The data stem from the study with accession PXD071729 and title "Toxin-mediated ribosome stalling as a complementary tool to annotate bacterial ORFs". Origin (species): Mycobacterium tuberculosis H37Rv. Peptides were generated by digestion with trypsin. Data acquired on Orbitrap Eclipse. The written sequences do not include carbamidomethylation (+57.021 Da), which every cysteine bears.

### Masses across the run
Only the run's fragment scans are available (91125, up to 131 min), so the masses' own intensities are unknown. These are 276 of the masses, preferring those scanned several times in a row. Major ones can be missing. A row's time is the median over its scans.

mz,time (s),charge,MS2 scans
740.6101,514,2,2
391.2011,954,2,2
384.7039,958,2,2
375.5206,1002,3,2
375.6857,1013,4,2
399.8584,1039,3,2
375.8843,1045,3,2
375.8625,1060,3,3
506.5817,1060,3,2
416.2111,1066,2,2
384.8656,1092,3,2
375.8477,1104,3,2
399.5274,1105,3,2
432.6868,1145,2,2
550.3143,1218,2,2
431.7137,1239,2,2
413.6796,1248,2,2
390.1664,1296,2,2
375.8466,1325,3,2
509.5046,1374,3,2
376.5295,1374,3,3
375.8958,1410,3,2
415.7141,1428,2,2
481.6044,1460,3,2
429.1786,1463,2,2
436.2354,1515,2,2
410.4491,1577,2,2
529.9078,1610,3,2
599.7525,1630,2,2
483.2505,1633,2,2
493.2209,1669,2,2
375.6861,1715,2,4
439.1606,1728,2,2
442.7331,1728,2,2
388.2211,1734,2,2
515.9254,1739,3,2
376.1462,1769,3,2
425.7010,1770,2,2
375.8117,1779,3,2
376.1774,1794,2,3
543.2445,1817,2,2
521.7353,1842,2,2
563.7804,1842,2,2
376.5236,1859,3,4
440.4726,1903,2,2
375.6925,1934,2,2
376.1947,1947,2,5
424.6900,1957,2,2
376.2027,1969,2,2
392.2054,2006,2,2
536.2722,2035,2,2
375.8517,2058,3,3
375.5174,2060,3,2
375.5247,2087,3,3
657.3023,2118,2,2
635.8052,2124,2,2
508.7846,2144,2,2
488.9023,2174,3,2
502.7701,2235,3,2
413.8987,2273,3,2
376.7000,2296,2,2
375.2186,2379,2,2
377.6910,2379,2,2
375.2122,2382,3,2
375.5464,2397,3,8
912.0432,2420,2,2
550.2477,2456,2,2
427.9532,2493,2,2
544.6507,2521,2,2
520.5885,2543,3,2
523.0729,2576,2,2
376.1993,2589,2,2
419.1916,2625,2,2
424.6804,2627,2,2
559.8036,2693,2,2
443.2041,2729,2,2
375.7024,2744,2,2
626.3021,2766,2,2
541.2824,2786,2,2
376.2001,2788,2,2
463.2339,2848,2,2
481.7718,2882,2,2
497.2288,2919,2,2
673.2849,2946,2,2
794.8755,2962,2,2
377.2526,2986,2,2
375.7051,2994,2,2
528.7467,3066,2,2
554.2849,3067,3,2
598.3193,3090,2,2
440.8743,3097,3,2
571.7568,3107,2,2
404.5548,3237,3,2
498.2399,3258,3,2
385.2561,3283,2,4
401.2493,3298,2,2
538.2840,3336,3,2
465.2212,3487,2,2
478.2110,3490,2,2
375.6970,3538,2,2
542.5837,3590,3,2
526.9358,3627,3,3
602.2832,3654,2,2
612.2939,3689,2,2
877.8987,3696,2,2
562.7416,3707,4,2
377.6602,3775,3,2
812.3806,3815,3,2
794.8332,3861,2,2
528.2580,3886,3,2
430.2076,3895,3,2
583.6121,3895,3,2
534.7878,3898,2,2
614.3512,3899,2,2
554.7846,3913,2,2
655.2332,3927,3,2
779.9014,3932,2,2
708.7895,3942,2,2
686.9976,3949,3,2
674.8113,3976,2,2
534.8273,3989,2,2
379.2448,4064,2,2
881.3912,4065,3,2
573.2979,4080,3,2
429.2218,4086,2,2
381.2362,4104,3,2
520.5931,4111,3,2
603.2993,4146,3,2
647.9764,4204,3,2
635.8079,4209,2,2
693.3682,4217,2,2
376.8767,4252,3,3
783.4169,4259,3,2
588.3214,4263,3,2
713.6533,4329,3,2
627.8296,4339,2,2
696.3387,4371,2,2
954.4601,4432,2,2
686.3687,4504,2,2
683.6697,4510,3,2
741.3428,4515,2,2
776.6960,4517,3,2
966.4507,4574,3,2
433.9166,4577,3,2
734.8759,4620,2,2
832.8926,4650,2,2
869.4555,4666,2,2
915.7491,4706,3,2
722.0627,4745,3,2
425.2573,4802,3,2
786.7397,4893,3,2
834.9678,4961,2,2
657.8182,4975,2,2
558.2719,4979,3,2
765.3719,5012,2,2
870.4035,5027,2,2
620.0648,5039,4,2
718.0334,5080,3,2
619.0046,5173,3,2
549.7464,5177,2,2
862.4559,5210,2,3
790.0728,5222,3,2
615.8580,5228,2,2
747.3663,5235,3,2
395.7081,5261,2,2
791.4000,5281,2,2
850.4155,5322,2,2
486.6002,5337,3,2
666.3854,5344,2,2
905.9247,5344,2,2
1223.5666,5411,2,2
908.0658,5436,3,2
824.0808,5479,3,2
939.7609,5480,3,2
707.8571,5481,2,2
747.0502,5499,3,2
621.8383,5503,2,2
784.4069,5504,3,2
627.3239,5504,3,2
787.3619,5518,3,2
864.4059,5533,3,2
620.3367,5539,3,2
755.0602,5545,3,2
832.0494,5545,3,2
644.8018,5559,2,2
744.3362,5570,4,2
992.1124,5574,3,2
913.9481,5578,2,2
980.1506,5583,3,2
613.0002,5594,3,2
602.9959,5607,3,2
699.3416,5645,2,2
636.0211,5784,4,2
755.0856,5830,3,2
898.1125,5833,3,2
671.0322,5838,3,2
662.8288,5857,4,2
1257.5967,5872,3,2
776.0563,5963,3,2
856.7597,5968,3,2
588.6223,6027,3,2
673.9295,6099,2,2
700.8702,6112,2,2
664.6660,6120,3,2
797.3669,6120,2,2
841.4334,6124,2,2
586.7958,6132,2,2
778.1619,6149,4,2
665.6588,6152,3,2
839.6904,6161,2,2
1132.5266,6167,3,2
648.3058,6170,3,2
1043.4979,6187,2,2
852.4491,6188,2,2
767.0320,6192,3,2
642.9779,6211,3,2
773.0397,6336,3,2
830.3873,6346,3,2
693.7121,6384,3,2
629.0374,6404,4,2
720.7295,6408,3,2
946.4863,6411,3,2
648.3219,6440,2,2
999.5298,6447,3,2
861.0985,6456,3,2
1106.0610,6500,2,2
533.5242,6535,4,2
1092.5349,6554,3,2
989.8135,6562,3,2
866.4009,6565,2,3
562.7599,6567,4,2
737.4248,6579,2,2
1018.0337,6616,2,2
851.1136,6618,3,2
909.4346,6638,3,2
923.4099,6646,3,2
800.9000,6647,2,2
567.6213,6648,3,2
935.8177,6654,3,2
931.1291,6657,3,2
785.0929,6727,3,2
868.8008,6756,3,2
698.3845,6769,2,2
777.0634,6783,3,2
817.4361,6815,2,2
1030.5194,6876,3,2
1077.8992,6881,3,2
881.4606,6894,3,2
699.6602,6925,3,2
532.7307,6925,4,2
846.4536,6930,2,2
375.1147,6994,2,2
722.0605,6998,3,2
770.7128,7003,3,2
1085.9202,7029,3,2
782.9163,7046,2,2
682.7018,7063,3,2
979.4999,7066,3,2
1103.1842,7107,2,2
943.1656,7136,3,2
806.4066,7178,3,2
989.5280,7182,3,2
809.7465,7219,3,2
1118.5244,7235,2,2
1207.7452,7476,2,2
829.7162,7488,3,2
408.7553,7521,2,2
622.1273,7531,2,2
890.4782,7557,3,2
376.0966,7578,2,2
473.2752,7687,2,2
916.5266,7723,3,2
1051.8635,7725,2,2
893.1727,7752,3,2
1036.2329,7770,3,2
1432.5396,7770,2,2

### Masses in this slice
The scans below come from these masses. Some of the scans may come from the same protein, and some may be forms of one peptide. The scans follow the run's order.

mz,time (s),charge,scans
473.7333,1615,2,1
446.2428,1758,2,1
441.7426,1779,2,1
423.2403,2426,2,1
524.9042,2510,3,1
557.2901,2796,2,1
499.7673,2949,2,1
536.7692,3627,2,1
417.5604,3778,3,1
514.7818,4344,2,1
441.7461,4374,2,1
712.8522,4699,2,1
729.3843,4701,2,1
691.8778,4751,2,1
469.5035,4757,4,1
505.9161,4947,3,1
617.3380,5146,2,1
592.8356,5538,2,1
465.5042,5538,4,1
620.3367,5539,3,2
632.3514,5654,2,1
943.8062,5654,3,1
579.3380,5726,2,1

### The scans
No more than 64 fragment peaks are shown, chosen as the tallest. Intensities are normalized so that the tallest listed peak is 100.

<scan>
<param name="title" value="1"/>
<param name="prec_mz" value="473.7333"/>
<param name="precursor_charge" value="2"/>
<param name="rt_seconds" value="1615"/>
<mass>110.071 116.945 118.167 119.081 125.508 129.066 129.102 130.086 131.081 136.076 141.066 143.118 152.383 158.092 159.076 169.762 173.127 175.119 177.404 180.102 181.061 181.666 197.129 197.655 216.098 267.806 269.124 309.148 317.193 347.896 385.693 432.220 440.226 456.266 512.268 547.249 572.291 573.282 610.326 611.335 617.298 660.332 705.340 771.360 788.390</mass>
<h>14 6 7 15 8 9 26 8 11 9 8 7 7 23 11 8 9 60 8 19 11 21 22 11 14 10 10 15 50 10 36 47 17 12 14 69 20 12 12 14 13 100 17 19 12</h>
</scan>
Interpreted peaks: 175.119: y1 +R, 317.193: y3 +AA, 432.220: y4 +D, 547.249: y5 +D, 660.332: y6 +L, 788.390: y7 +Q, 159.076: b2 +AS, 158.092: y1-NH3, 771.360: y7-NH3, 385.693: y7-H2O++, 141.066: b2-H2O, 269.124: b3-H2O, 131.081: a2, 216.098: int(SQ)
Top hit: ASQLDDAAR, probability 99%
From: ESX-2 secretion system protein EccA2 (eccA2, P9WPH7)

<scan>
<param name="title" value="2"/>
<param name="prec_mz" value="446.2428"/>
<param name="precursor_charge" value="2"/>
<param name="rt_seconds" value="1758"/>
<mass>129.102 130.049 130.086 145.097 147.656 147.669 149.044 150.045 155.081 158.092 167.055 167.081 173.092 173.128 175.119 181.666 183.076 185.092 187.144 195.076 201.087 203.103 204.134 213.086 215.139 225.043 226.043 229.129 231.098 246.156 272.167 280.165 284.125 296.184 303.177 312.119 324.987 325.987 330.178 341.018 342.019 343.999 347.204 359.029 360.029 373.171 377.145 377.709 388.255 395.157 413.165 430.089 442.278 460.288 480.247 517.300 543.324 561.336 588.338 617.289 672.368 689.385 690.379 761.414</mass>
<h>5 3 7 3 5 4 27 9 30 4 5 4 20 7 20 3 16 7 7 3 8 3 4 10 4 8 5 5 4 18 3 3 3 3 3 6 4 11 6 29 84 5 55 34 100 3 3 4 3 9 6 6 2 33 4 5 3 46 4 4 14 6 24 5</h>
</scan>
Interpreted peaks: 204.134: y2 +GK, 388.255: y4 +AL, 517.300: y5 +E, 588.338: y6 +A, 689.385: y7 +T, 203.103: b2 +TT, 129.102: y1-H2O, 130.086: y1-NH3, 185.092: b2-H2O
Top hit: TTTAEALGK, probability 90%
From: ESX-2 secretion system protein EccA2 (eccA2, P9WPH7)
Probable second peptide in the scan: EAETLTAR/2 at m/z 445.73, with 175.119: y1, 201.087: b2, 246.156: y2, 347.204: y3, 460.288: y4, 561.336: y5, 690.379: y6, 761.414: y7

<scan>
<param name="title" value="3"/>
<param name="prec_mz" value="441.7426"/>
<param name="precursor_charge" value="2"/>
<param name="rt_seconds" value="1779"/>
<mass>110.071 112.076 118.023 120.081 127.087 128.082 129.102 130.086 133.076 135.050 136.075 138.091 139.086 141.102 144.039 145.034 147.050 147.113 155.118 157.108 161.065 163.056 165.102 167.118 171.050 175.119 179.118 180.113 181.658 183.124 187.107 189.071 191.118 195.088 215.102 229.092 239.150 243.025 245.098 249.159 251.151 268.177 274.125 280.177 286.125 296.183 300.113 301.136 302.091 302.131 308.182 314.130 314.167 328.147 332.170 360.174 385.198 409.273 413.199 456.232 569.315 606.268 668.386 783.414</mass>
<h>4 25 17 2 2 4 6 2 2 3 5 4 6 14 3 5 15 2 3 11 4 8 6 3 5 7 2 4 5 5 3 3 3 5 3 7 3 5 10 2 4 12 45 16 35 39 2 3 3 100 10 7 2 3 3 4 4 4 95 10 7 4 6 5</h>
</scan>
Interpreted peaks: 175.119: y1 +R, 456.232: y4 +GHS, 569.315: y5 +I, 668.386: y6 +V, 783.414: y7 +D, 215.102: b2 +VD, 314.167: b3 +V, 157.108: y1-H2O, 187.107: a2, 110.071: imm(H)
Top hit: VDVIGHSR, probability 90%
From: ESX-2 secretion system protein EccA2 (eccA2, P9WPH7)

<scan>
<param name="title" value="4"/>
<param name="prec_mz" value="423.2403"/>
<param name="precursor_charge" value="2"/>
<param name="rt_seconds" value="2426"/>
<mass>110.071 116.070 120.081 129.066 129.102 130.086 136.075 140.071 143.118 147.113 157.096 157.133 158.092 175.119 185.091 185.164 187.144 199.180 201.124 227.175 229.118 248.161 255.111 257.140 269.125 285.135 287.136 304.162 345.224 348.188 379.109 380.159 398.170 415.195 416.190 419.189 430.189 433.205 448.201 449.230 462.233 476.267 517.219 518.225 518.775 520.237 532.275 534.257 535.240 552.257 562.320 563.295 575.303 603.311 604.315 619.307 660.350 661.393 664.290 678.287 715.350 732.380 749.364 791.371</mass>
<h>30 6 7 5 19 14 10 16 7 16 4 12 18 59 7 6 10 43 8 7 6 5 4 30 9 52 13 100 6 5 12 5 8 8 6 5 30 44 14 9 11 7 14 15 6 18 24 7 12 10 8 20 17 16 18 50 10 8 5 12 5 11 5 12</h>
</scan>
Interpreted peaks: 175.119: y1 +R, 304.162: y2 +E, 419.189: y3 +D, 520.237: y4 +T, 619.307: y5 +V, 227.175: b2 +LI, 158.092: y1-NH3, 287.136: y2-NH3, 199.180: a2
Top hit: LIVTDER, probability 99%
From: ESX-2 secretion system protein EccA2 (eccA2, P9WPH7)
Probable second peptide in the scan: HFYSQAVEER/3 at m/z 422.54, with 285.135: b2, 433.205: y3, 448.201: b3, 532.275: y4, 603.311: y5

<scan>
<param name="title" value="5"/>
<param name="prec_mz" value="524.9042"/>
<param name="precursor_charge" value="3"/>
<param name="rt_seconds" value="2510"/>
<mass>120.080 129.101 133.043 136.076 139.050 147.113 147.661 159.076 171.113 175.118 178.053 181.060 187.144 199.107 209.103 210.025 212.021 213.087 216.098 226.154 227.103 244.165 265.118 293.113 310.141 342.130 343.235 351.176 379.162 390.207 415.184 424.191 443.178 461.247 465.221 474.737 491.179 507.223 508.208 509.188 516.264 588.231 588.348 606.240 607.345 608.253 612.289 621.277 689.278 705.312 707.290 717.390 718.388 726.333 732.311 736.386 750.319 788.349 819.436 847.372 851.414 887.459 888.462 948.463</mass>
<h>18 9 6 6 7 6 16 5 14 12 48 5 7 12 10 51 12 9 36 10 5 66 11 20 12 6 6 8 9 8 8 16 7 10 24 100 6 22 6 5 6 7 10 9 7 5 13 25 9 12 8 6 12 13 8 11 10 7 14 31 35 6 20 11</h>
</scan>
Interpreted peaks: 175.118: y1 +R, 390.207: y4 +SAG, 461.247: y5 +A, 621.277: y6 +C, 750.319: y7 +E, 847.372: y8 +P, 424.191: y8++, 209.103: b2 +HA, 351.176: b4 +AA, 465.221: b5 +N, 612.289: b6 +F, 726.333: b7 +N, 732.311: y7-H2O, 415.184: y8-H2O++, 216.098: int(SAG), 120.080: imm(F), 133.043: imm(C(cam))
Top hit: HAAANFNPECASAGR, probability 99%
From: Probable succinyl-CoA:3-ketoacid coenzyme A transferase subunit A (scoA, P9WPW5)

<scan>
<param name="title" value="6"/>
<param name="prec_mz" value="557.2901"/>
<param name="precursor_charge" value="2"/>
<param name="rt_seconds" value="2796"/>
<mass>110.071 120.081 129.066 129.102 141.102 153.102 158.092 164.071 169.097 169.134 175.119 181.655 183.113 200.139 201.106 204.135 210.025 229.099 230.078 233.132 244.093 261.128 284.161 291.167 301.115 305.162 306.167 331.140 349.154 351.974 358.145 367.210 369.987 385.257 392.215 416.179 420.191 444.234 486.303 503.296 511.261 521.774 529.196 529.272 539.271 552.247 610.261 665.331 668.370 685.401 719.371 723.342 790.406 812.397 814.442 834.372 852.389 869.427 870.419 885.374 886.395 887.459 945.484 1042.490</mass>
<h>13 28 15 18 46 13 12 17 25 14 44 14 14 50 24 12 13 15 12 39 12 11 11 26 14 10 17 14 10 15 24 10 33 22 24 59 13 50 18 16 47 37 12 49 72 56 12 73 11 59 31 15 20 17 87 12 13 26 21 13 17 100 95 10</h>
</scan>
Interpreted peaks: 175.119: y1 +R, 385.257: y3 +PL, 486.303: y4 +T, 685.401: y6 +QA, 814.442: y7 +E, 945.484: y8 +M, 521.774: y9++ +P, 169.097: b2 +AP, 158.092: y1-NH3, 668.370: y6-NH3, 610.261: b6-H2O, 141.102: a2, 358.145: int(PME)
Top hit: APMEQATPLR, probability 99%
From: Uncharacterized oxidoreductase Rv0927c (Rv0927c, P9WGQ5)

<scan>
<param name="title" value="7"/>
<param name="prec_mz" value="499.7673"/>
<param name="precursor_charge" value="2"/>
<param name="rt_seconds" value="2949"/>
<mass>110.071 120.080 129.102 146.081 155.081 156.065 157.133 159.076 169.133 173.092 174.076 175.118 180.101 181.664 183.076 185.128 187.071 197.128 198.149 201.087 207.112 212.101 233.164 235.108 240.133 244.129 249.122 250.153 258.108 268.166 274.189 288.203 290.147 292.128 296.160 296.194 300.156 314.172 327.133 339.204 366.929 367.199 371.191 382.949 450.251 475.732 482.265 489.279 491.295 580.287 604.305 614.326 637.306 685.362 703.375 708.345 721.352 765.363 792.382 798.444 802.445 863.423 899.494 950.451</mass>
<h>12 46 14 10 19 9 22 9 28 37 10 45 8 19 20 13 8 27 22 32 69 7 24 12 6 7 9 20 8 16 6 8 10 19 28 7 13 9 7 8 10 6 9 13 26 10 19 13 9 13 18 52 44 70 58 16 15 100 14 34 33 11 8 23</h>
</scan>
Interpreted peaks: 175.118: y1 +R, 288.203: y2 +L, 250.153: y4++ +PN, 614.326: y5 +D, 685.362: y6 +A, 798.444: y7 +L, 201.087: b2 +EA, 314.172: b3 +L, 183.076: b2-H2O, 296.160: b3-H2O, 367.199: b4-H2O, 173.092: a2, 300.156: int(LAD), 327.133: int(DPN), 371.191: int(ALAD)
Top hit: EALADPNLR, probability 99%
From: ESX-2 secretion system protein EccA2 (eccA2, P9WPH7)
Probable second peptide in the scan: LFEGVSAASSKEDR/3 at m/z 499.25, with 290.147: y2, 721.352: y6, 792.382: y7, 863.423: y8, 950.451: y9

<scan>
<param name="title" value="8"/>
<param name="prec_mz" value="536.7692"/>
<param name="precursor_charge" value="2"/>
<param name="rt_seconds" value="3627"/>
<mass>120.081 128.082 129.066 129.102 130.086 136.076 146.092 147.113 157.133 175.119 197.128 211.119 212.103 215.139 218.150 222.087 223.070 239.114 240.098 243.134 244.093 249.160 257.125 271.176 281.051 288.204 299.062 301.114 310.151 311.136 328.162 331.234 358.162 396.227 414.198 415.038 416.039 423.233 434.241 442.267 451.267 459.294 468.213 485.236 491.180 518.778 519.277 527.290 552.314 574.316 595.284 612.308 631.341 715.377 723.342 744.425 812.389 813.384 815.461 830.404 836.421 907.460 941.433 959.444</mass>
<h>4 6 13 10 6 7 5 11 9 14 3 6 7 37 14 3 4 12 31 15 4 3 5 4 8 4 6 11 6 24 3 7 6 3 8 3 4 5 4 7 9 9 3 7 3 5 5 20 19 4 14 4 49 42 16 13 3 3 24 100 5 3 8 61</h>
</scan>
Interpreted peaks: 175.119: y1 +R, 288.204: y2 +L, 451.267: y3 +Y, 552.314: y4 +T, 715.377: y5 +Y, 830.404: y6 +D, 959.444: y7 +E, 243.134: b2 +IE, 358.162: b3 +D, 271.176: y2-NH3, 434.241: y3-NH3, 812.389: y6-H2O, 813.384: y6-NH3, 941.433: y7-H2O, 215.139: a2, 136.076: imm(Y)
Top hit: IEDYTYLR, probability 99%
From: Haloalkane dehalogenase 1 (dhmA1, P9WMS3)

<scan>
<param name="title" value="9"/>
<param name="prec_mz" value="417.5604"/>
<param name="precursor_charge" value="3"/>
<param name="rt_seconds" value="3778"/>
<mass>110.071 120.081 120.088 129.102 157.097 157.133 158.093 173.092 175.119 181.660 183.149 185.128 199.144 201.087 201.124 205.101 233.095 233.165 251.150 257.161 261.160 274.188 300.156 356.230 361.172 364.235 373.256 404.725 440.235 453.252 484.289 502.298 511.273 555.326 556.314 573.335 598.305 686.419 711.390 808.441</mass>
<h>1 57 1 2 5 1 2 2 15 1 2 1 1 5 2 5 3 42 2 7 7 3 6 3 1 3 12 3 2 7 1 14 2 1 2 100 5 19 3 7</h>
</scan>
Interpreted peaks: 175.119: y1 +R, 440.235: y4 +AGH, 511.273: y5 +A, 598.305: y6 +S, 711.390: y7 +L, 808.441: y8 +P, 404.725: y8++, 453.252: y9++ +P, 233.095: b2 +TM, 158.093: y1-NH3, 205.101: a2, 110.071: imm(H)
Top hit: TMIPPLSAAGHR, probability 99%
From: Haloalkane dehalogenase 1 (dhmA1, P9WMS3)
Probable second peptide in the scan: FLAEVVR/2 at m/z 417.25, with 261.160: b2, 274.188: y2, 373.256: y3, 502.298: y4, 573.335: y5, 686.419: y6

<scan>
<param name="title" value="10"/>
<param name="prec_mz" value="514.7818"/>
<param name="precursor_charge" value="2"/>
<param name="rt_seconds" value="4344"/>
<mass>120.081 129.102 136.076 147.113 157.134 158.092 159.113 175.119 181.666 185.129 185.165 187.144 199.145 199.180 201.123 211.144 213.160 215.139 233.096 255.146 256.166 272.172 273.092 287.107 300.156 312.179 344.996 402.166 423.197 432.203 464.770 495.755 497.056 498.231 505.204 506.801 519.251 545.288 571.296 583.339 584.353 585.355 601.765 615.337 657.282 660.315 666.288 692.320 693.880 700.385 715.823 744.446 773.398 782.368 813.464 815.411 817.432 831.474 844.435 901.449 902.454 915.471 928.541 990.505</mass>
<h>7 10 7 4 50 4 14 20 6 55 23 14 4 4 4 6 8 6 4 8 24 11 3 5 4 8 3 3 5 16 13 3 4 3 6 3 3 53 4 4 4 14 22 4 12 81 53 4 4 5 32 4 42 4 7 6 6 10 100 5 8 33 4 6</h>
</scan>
Interpreted peaks: 175.119: y1 +R, 272.172: y2 +P, 432.203: y3 +C, 545.288: y4 +L, 660.315: y5 +D, 773.398: y6 +L, 844.435: y7 +A, 915.471: y8 +A, 185.129: b2 +LA, 256.166: b3 +A, 158.092: y1-NH3, 255.146: y2-NH3, 157.134: a2, 300.156: int(ALD)
Top hit: LAALDLCPR, probability 99%
From: Uncharacterized oxidoreductase Rv0927c (Rv0927c, P9WGQ5)

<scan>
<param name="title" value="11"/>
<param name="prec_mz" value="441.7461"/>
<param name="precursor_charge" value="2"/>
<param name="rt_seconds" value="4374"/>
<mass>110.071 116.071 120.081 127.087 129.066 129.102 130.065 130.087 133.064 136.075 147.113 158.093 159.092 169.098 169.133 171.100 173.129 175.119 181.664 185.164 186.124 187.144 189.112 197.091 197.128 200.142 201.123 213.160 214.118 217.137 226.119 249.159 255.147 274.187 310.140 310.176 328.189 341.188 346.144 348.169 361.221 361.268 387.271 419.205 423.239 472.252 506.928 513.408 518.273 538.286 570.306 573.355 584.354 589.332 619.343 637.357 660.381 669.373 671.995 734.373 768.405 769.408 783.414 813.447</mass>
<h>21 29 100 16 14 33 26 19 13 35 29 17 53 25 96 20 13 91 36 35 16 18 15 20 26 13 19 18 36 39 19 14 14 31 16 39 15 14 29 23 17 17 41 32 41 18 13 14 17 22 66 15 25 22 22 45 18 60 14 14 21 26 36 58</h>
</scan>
Interpreted peaks: 175.119: y1 +R, 423.239: y3 +FT, 570.306: y4 +F, 669.373: y5 +V, 783.414: y6 +N, 214.118: b2 +VN, 158.093: y1-NH3, 197.091: b2-NH3, 186.124: a2, 120.081: imm(F)
Top hit: VNVFFTR, probability 99%
From: Probable short chain alcohol dehydrogenase/reductase (Rv3057c, I6YB11)

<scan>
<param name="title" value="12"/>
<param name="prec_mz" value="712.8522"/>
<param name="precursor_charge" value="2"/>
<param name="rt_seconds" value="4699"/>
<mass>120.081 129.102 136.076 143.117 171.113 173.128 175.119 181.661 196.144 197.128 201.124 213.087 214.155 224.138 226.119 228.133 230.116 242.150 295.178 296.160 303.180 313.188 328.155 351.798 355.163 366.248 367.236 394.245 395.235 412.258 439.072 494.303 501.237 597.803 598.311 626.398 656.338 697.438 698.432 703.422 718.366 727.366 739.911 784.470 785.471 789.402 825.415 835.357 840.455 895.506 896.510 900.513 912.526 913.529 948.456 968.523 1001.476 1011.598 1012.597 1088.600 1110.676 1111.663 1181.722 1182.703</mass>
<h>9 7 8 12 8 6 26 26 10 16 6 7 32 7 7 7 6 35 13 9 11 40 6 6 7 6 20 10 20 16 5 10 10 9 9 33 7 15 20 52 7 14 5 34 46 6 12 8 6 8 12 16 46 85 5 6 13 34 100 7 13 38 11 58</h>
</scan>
Interpreted peaks: 175.119: y1 +R, 656.338: y5, 727.366: y6 +A, 840.455: y7 +L, 968.523: y8 +Q, 597.803: y10++ +PE, 328.155: b3 +(ac)-TSP, 213.087: b2-H2O
Top hit: (ac)-TSPEQLACHLAR, probability 90%
From: Hercynine oxygenase (egtB, O69671)
Probable second peptide in the scan: QLAVVQSAPLIQR/2 at m/z 711.93, with 242.150: b2, 303.180: y2, 313.188: b3, 412.258: b4, 626.398: y5, 697.438: y6, 784.470: y7, 912.526: y8, 1011.598: y9

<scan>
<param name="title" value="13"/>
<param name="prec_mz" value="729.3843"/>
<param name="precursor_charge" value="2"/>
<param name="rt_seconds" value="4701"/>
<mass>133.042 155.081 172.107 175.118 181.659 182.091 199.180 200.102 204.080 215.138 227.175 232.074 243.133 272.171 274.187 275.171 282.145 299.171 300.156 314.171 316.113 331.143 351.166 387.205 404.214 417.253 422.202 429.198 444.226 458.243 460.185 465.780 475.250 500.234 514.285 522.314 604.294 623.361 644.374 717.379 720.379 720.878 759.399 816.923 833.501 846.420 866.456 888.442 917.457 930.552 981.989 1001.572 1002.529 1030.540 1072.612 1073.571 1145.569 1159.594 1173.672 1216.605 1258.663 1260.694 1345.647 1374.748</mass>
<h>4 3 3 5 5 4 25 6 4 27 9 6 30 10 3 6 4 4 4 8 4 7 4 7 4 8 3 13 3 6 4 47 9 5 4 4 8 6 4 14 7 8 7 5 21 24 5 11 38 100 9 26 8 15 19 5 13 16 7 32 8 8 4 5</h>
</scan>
Interpreted peaks: 175.118: y1 +R, 274.187: y2 +V, 644.374: y5 +QLE, 759.399: y6 +D, 888.442: y7 +E, 1159.594: y10 +SAL, 1258.663: y11 +V, 200.102: b2 +QA, 299.171: b3 +V, 182.091: b2-H2O, 282.145: b3-NH3, 172.107: a2, 720.379: precursor-H2O++, 720.878: precursor-H2O++ isotope
Top hit: QAVSALEDQLEVR, probability 90%
From: ESX-2 secretion system protein EccA2 (eccA2, P9WPH7)
Probable second peptide in the scan: LEADLAELEAEGAK/2 at m/z 729.87, with 243.133: b2, 275.171: y3, 314.171: b3, 404.214: y4, 429.198: b4, 475.250: y5, 604.294: y6, 717.379: y7, 846.420: y8, 917.457: y9, 1030.540: y10, 1145.569: y11, 1216.605: y12, 1345.647: y13

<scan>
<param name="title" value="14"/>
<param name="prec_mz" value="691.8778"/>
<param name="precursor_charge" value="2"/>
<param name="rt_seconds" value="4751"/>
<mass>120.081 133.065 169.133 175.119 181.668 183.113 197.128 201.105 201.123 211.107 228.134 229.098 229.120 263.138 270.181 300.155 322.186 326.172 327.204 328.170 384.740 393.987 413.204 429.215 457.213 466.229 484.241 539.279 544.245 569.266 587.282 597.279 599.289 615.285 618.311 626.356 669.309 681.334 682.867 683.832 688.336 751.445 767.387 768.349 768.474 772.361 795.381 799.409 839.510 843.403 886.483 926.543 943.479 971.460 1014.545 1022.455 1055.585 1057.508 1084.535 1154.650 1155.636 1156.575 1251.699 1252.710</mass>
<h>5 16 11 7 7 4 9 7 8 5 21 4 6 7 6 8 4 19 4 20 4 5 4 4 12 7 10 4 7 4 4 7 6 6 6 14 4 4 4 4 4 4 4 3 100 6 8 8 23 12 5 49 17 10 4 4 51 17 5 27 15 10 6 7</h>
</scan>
Interpreted peaks: 175.119: y1 +R, 768.474: y8, 384.740: y8++, 839.510: y9 +A, 926.543: y10 +S, 1055.585: y11 +E, 1154.650: y12 +V, 1251.699: y13 +P, 626.356: y13++, 229.098: b2 +MP, 328.170: b3 +V, 457.213: b4 +E, 544.245: b5 +S, 615.285: b6 +A, 751.445: y8-NH3, 201.105: a2, 429.215: a4, 587.282: a6, 682.867: precursor-H2O++, 169.133: int(PV-CO), 197.128: int(PV), 201.123: int(VE-CO), 211.107: int(VE-H2O), 229.120: int(VE), 326.172: int(PVE), 327.204: int(AALA), 413.204: int(PVES), 484.241: int(PVESA), 1252.710: y13 isotope
Top hit: MPVESAPAALAAVR, probability 99%
From: Prephenate dehydratase (pheA, P9WIC3)

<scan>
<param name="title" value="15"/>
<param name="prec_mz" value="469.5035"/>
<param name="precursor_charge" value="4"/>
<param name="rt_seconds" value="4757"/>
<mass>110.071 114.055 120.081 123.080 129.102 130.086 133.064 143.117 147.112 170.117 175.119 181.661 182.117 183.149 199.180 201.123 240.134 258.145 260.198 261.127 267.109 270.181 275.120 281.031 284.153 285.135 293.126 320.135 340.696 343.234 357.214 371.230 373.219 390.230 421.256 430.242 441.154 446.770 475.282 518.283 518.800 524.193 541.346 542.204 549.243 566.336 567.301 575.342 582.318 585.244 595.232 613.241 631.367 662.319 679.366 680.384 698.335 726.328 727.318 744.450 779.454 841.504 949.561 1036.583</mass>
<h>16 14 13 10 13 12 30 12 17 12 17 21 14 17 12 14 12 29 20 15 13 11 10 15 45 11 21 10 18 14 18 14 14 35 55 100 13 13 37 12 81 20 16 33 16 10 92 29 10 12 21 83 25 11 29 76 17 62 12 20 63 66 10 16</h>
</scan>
Interpreted peaks: 175.119: y1 +R, 373.219: y3 +PT, 430.242: y4 +G, 567.301: y5 +H, 284.153: y5++, 680.384: y6 +L, 340.696: y6++, 779.454: y7 +V, 390.230: y7++, 446.770: y8++ +I, 949.561: y9 +G, 475.282: y9++, 1036.583: y10 +S, 518.800: y10++, 575.342: y11++ +L, 267.109: b2 +EH, 542.204: b5 +AM(ox)G, 613.241: b6 +A, 726.328: b7 +I, 566.336: y11-H2O++, 320.135: b3-H2O, 524.193: b5-H2O, 549.243: b6-CH4SO, 595.232: b6-H2O, 585.244: a6, 698.335: a7, 201.123: int(LS), 240.134: int(LSG-H2O), 258.145: int(LSG), 270.181: int(GIV), 357.214: int(SGIV), 371.230: int(ILSG), 110.071: imm(H)
Top hit: EHAM(ox)GAILSGIVLHGPTR, probability 99%
From: Transketolase (tkt, P9WG25)

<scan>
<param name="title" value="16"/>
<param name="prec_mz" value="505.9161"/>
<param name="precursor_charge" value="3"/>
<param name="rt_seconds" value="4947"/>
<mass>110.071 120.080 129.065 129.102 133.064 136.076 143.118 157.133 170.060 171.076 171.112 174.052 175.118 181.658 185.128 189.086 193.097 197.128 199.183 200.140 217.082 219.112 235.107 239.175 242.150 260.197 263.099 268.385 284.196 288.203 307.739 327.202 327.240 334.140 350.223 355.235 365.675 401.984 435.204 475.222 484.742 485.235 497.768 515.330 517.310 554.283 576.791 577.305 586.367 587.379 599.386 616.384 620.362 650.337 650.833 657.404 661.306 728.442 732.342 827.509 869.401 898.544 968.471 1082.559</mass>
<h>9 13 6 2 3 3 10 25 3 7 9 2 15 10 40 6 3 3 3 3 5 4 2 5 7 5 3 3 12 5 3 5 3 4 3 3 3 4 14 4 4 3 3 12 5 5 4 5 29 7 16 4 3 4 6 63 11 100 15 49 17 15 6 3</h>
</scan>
Interpreted peaks: 175.118: y1 +R, 475.222: y4 +QGD, 661.306: y5 +W, 732.342: y6 +A, 869.401: y7 +H, 435.204: y7++, 968.471: y8 +V, 484.742: y8++, 650.337: y11++ +FAL, 217.082: b2 +TD, 189.086: a2, 110.071: imm(H), 120.080: imm(F), 650.833: y11++ isotope
Top hit: TDFALVHAWQGDR, probability 99%
From: Probable succinyl-CoA:3-ketoacid coenzyme A transferase subunit A (scoA, P9WPW5)
Probable second peptide in the scan: LAVAAANLLR/2 at m/z 506.32, with 185.128: b2, 284.196: b3, 288.203: y2, 355.235: b4, 515.330: y4, 586.367: y5, 657.404: y6, 728.442: y7, 827.509: y8, 898.544: y9

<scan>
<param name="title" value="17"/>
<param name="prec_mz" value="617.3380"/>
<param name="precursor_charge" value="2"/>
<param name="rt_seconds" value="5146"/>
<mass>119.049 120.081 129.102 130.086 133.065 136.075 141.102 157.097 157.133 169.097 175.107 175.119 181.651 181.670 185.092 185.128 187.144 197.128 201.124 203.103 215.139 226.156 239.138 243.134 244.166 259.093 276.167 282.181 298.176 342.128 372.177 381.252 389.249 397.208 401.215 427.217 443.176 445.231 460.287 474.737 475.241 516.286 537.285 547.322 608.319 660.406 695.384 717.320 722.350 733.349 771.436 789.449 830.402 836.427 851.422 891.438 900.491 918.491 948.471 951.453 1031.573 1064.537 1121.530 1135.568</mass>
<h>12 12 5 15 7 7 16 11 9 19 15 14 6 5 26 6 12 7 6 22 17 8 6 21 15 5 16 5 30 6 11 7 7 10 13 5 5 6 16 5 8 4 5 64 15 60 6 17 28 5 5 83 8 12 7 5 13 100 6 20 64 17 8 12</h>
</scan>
Interpreted peaks: 175.119: y1 +R, 276.167: y2 +T, 389.249: y3 +L, 460.287: y4 +A, 547.322: y5 +S, 660.406: y6 +I, 789.449: y7 +E, 918.491: y8 +E, 1031.573: y9 +L, 516.286: y9++, 203.103: b2 +TT, 445.231: b4 +LE, 771.436: y7-H2O, 185.092: b2-H2O, 298.176: b3-H2O, 427.217: b4-H2O, 175.107: a2, 157.133: int(AL-CO), 185.128: int(AL), 187.144: int(TL-CO), 197.128: int(TL-H2O), 201.124: int(IS), 215.139: int(TL), 243.134: int(LE), 259.093: int(EE), 372.177: int(LEE)
Top hit: TTLEEISALTR, probability 99%
From: Transketolase (tkt, P9WG25)

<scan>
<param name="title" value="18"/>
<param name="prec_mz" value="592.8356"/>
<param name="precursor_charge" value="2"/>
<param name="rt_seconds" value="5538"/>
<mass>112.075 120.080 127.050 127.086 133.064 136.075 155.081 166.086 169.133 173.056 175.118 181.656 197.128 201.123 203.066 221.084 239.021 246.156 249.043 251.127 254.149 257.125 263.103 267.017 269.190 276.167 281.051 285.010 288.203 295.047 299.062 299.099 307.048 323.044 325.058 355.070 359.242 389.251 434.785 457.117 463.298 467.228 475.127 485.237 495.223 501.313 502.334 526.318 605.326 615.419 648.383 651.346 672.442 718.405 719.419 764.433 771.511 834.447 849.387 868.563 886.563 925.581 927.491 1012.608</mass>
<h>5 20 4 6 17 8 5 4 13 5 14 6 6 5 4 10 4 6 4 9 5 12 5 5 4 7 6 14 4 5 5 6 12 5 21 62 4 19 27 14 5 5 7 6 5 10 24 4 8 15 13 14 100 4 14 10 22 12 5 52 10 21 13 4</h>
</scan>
Interpreted peaks: 175.118: y1 +R, 276.167: y2 +T, 389.251: y3 +L, 502.334: y4 +I, 615.419: y5 +L, 672.442: y6 +G, 771.511: y7 +V, 868.563: y8 +P, 434.785: y8++, 925.581: y9 +G, 463.298: y9++, 1012.608: y10 +S, 173.056: b2 +N(deam)G, 526.318: y11-H2O++, 299.099: b4-H2O, 495.223: b6-H2O, 127.086: int(GP-CO), 155.081: int(GP), 169.133: int(PV-CO), 197.128: int(PV), 254.149: int(GPV)
Top hit: N(deam)GSGPVGLILTR, probability 98%
From: Transketolase (tkt, P9WG25)

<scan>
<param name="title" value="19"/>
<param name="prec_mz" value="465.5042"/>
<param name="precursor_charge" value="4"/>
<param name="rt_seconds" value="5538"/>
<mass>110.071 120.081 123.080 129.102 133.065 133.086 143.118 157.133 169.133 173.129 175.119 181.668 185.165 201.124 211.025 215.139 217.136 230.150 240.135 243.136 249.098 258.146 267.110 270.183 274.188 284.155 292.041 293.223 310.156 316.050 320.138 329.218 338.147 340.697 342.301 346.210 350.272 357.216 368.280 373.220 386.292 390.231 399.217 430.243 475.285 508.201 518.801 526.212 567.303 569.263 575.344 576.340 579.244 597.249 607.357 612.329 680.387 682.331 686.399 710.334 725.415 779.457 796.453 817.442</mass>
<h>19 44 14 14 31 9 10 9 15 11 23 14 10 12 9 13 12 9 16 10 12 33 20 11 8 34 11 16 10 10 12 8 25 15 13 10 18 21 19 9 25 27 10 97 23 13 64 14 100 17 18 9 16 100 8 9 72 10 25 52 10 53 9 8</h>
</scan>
Relative to scan 15, the neutral mass is about 16.00 Da lighter. The peaks in common include that scan's y5++, y6, y6++, y7, y7++, y9++, y10++ and y11++. Moved by the same mass: that scan's b5 to 526.212, b6 to 597.249, b7 to 710.334.
Interpreted peaks: 175.119: y1 +R, 373.220: y3 +PT, 430.243: y4 +G, 567.303: y5 +H, 284.155: y5++, 680.387: y6 +L, 340.697: y6++, 779.457: y7 +V, 390.231: y7++, 475.285: y9++ +GI, 518.801: y10++ +S, 575.344: y11++ +L, 267.110: b2 +EH, 338.147: b3 +A, 526.212: b5 +MG, 597.249: b6 +A, 710.334: b7 +I, 249.098: b2-H2O, 320.138: b3-H2O, 508.201: b5-H2O, 310.156: a3, 173.129: int(LS-CO), 201.124: int(LS), 240.135: int(LSG-H2O), 258.146: int(LSG), 270.183: int(GIV), 357.216: int(SGIV), 110.071: imm(H)
Top hit: EHAMGAILSGIVLHGPTR, probability 99%
From: Transketolase (tkt, P9WG25)

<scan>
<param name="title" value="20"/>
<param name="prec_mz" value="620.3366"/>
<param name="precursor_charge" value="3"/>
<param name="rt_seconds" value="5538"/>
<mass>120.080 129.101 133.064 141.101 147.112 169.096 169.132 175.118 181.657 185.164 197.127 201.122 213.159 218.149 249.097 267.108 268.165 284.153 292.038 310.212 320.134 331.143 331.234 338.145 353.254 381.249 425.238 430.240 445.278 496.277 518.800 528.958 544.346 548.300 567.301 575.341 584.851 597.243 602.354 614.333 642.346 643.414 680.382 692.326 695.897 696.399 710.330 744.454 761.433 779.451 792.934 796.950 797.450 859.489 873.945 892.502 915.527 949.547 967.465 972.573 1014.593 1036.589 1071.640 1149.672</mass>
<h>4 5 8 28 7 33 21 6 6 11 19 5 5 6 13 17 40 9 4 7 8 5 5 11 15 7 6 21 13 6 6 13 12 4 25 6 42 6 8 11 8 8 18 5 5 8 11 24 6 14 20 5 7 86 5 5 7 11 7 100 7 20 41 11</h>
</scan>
Same neutral mass as scan 19, in a different charge state and at about the same time. Recurring here: that scan's y1, y4, y5, y5++, y6, y7, y10++ and y11++.
Interpreted peaks: 175.118: y1 +R, 430.240: y4 +GPT, 567.301: y5 +H, 284.153: y5++, 680.382: y6 +L, 779.451: y7 +V, 949.547: y9 +GI, 1036.589: y10 +S, 518.800: y10++, 1149.672: y11 +L, 575.341: y11++, 761.433: y15++, 796.950: y16++ +A, 267.108: b2 +EH, 338.145: b3 +A, 597.243: b6 +MGA, 710.330: b7 +I, 967.465: b10 +LSG, 249.097: b2-H2O, 320.134: b3-H2O, 614.333: precursor-H2O+++, 331.143: int(AMGA), 797.450: y16++ isotope
Top hit: EHAMGAILSGIVLHGPTR, probability 99%
From: Transketolase (tkt, P9WG25)

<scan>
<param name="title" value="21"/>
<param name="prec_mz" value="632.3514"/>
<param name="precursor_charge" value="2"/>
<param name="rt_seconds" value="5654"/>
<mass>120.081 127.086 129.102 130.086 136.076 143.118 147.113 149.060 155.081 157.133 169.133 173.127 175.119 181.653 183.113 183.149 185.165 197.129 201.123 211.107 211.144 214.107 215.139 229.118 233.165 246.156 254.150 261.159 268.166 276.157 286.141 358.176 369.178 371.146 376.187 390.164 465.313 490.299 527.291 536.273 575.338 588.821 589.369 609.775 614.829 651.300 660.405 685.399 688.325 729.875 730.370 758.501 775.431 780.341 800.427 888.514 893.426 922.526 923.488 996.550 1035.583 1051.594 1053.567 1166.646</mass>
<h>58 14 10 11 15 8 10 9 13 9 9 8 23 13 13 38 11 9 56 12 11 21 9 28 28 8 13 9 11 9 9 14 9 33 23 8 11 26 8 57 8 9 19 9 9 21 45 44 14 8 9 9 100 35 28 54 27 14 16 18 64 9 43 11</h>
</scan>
Interpreted peaks: 175.119: y1 +R, 490.299: y4 +TTI, 589.369: y5 +V, 660.405: y6 +A, 775.431: y7 +D, 888.514: y8 +L, 1035.583: y9 +F, 229.118: b2 +EV, 376.187: b3 +F, 211.107: b2-H2O, 358.176: b3-H2O, 201.123: a2, 286.141: int(DAV), 120.081: imm(F)
Top hit: EVFLDAVTTIR, probability 99%
From: ESX-2 secretion system protein EccA2 (eccA2, P9WPH7)

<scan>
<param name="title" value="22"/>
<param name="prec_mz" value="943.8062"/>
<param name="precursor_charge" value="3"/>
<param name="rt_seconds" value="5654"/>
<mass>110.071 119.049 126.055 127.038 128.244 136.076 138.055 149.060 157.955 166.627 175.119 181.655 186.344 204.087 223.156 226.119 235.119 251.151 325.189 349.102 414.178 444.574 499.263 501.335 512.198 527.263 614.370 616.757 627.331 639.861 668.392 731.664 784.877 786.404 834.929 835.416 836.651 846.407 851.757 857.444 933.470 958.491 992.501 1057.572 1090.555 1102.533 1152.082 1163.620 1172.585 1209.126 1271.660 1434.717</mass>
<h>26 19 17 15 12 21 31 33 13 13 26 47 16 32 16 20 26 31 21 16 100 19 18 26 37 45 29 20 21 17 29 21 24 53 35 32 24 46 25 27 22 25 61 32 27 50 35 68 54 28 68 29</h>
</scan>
Interpreted peaks: 175.119: y1 +R, 614.370: y5, 786.404: y7 +GD, 857.444: y8 +A, 958.491: y9 +T, 1057.572: y10 +V, 1172.585: y11 +D, 1271.660: y12 +V, 1434.717: y13 +Y, 834.929: y15++ +PH, 992.501: y18++ +PFA, 1102.533: y20++ +GY, 1152.082: y21++ +V, 414.178: b3 +FEH, 527.263: b4 +L, 846.407: b7 +VGY, 1090.555: b9 +PF, 627.331: y12-H2O++, 223.156: int(HL-CO), 226.119: int(QP), 235.119: int(PH), 251.151: int(HL), 110.071: imm(H), 136.076: imm(Y)
Top hit: FEHLVGYPFAPHYVDVTAGDTQPLR, probability 99%
From: Haloalkane dehalogenase 1 (dhmA1, P9WMS3)

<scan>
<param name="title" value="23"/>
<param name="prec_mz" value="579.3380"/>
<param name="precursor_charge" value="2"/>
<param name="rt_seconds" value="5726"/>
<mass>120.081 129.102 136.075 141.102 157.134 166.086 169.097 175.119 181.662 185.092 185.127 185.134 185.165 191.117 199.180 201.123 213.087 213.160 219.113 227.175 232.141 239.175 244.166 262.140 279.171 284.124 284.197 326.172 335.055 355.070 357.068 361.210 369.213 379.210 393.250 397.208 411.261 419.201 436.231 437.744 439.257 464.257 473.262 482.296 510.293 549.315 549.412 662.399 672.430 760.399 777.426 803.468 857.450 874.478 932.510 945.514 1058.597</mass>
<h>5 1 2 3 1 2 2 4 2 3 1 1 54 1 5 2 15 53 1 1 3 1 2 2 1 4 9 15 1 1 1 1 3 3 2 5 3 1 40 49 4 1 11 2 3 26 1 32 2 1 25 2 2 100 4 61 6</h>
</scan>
Interpreted peaks: 175.119: y1 +R, 232.141: y2 +G, 379.210: y3 +F, 436.231: y4 +G, 549.315: y5 +I, 662.399: y6 +L, 777.426: y7 +D, 874.478: y8 +P, 437.744: y8++, 945.514: y9 +A, 473.262: y9++, 1058.597: y10 +L, 213.160: b2 +VL, 284.197: b3 +A, 419.201: y4-NH3, 760.399: y7-NH3, 857.450: y8-NH3, 464.257: y9-H2O++, 185.165: a2, 141.102: int(AP-CO), 157.134: int(LA-CO), 169.097: int(AP), 185.092: int(PD-CO), 185.127: int(LA), 199.180: int(LI-CO), 213.087: int(PD), 227.175: int(LI), 284.124: int(APD), 326.172: int(PDL), 397.208: int(LAPD), 439.257: int(PDLI), 120.081: imm(F)
Top hit: VLAPDLIGFGR, probability 99%
From: Haloalkane dehalogenase 1 (dhmA1, P9WMS3)

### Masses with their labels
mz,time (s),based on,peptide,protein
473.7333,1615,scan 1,ASQLDDAAR,eccA2
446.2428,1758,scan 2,TTTAEALGK,eccA2
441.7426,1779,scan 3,VDVIGHSR,eccA2
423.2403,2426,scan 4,LIVTDER,eccA2
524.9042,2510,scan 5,HAAANFNPECASAGR,scoA
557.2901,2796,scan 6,APMEQATPLR,Rv0927c
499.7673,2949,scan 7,EALADPNLR,eccA2
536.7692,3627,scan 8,IEDYTYLR,dhmA1
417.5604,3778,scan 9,TMIPPLSAAGHR,dhmA1
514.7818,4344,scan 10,LAALDLCPR,Rv0927c
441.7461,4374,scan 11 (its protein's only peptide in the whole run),VNVFFTR,Probable short chain alcohol dehydrogenase/reductase (I6YB11) (rests on one peptide)
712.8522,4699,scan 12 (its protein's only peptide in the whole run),(ac)-TSPEQLACHLAR,egtB (rests on one peptide)
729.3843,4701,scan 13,QAVSALEDQLEVR,eccA2
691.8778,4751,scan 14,MPVESAPAALAAVR,pheA
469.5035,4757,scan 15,EHAM(ox)GAILSGIVLHGPTR,tkt
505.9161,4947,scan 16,TDFALVHAWQGDR,scoA
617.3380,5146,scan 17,TTLEEISALTR,tkt
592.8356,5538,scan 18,N(deam)GSGPVGLILTR,tkt
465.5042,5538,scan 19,EHAMGAILSGIVLHGPTR,tkt
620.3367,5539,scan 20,EHAMGAILSGIVLHGPTR,tkt
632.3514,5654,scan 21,EVFLDAVTTIR,eccA2
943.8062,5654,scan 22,FEHLVGYPFAPHYVDVTAGDTQPLR,dhmA1
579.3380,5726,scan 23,VLAPDLIGFGR,dhmA1

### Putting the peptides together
- Scans 1, 2, 3, 4, 7, 13 and 21: 7 peptides of ESX-2 secretion system protein EccA2 (eccA2, P9WPH7). These scans cover residues 205-212, 274-289, 340-352, 380-388 and 523-542 of its 619 residues.
- Scans 5 and 16: 2 peptides of Probable succinyl-CoA:3-ketoacid coenzyme A transferase subunit A (scoA, P9WPW5). These scans cover residues 167-179 and 187-201 of its 248 residues.
- Scans 6 and 10: 2 peptides of Uncharacterized oxidoreductase Rv0927c (Rv0927c, P9WGQ5). These scans cover residues 173-181 and 208-217 of its 263 residues.
- Scans 8, 9, 22 and 23: 4 peptides of Haloalkane dehalogenase 1 (dhmA1, P9WMS3). These scans cover residues 11-35, 64-86 and 93-100 of its 300 residues.
- Scans 15, 17, 18, 19 and 20: 3 peptides of Transketolase (tkt, P9WG25). These scans cover residues 2-12, 441-458 and 541-552 of its 700 residues.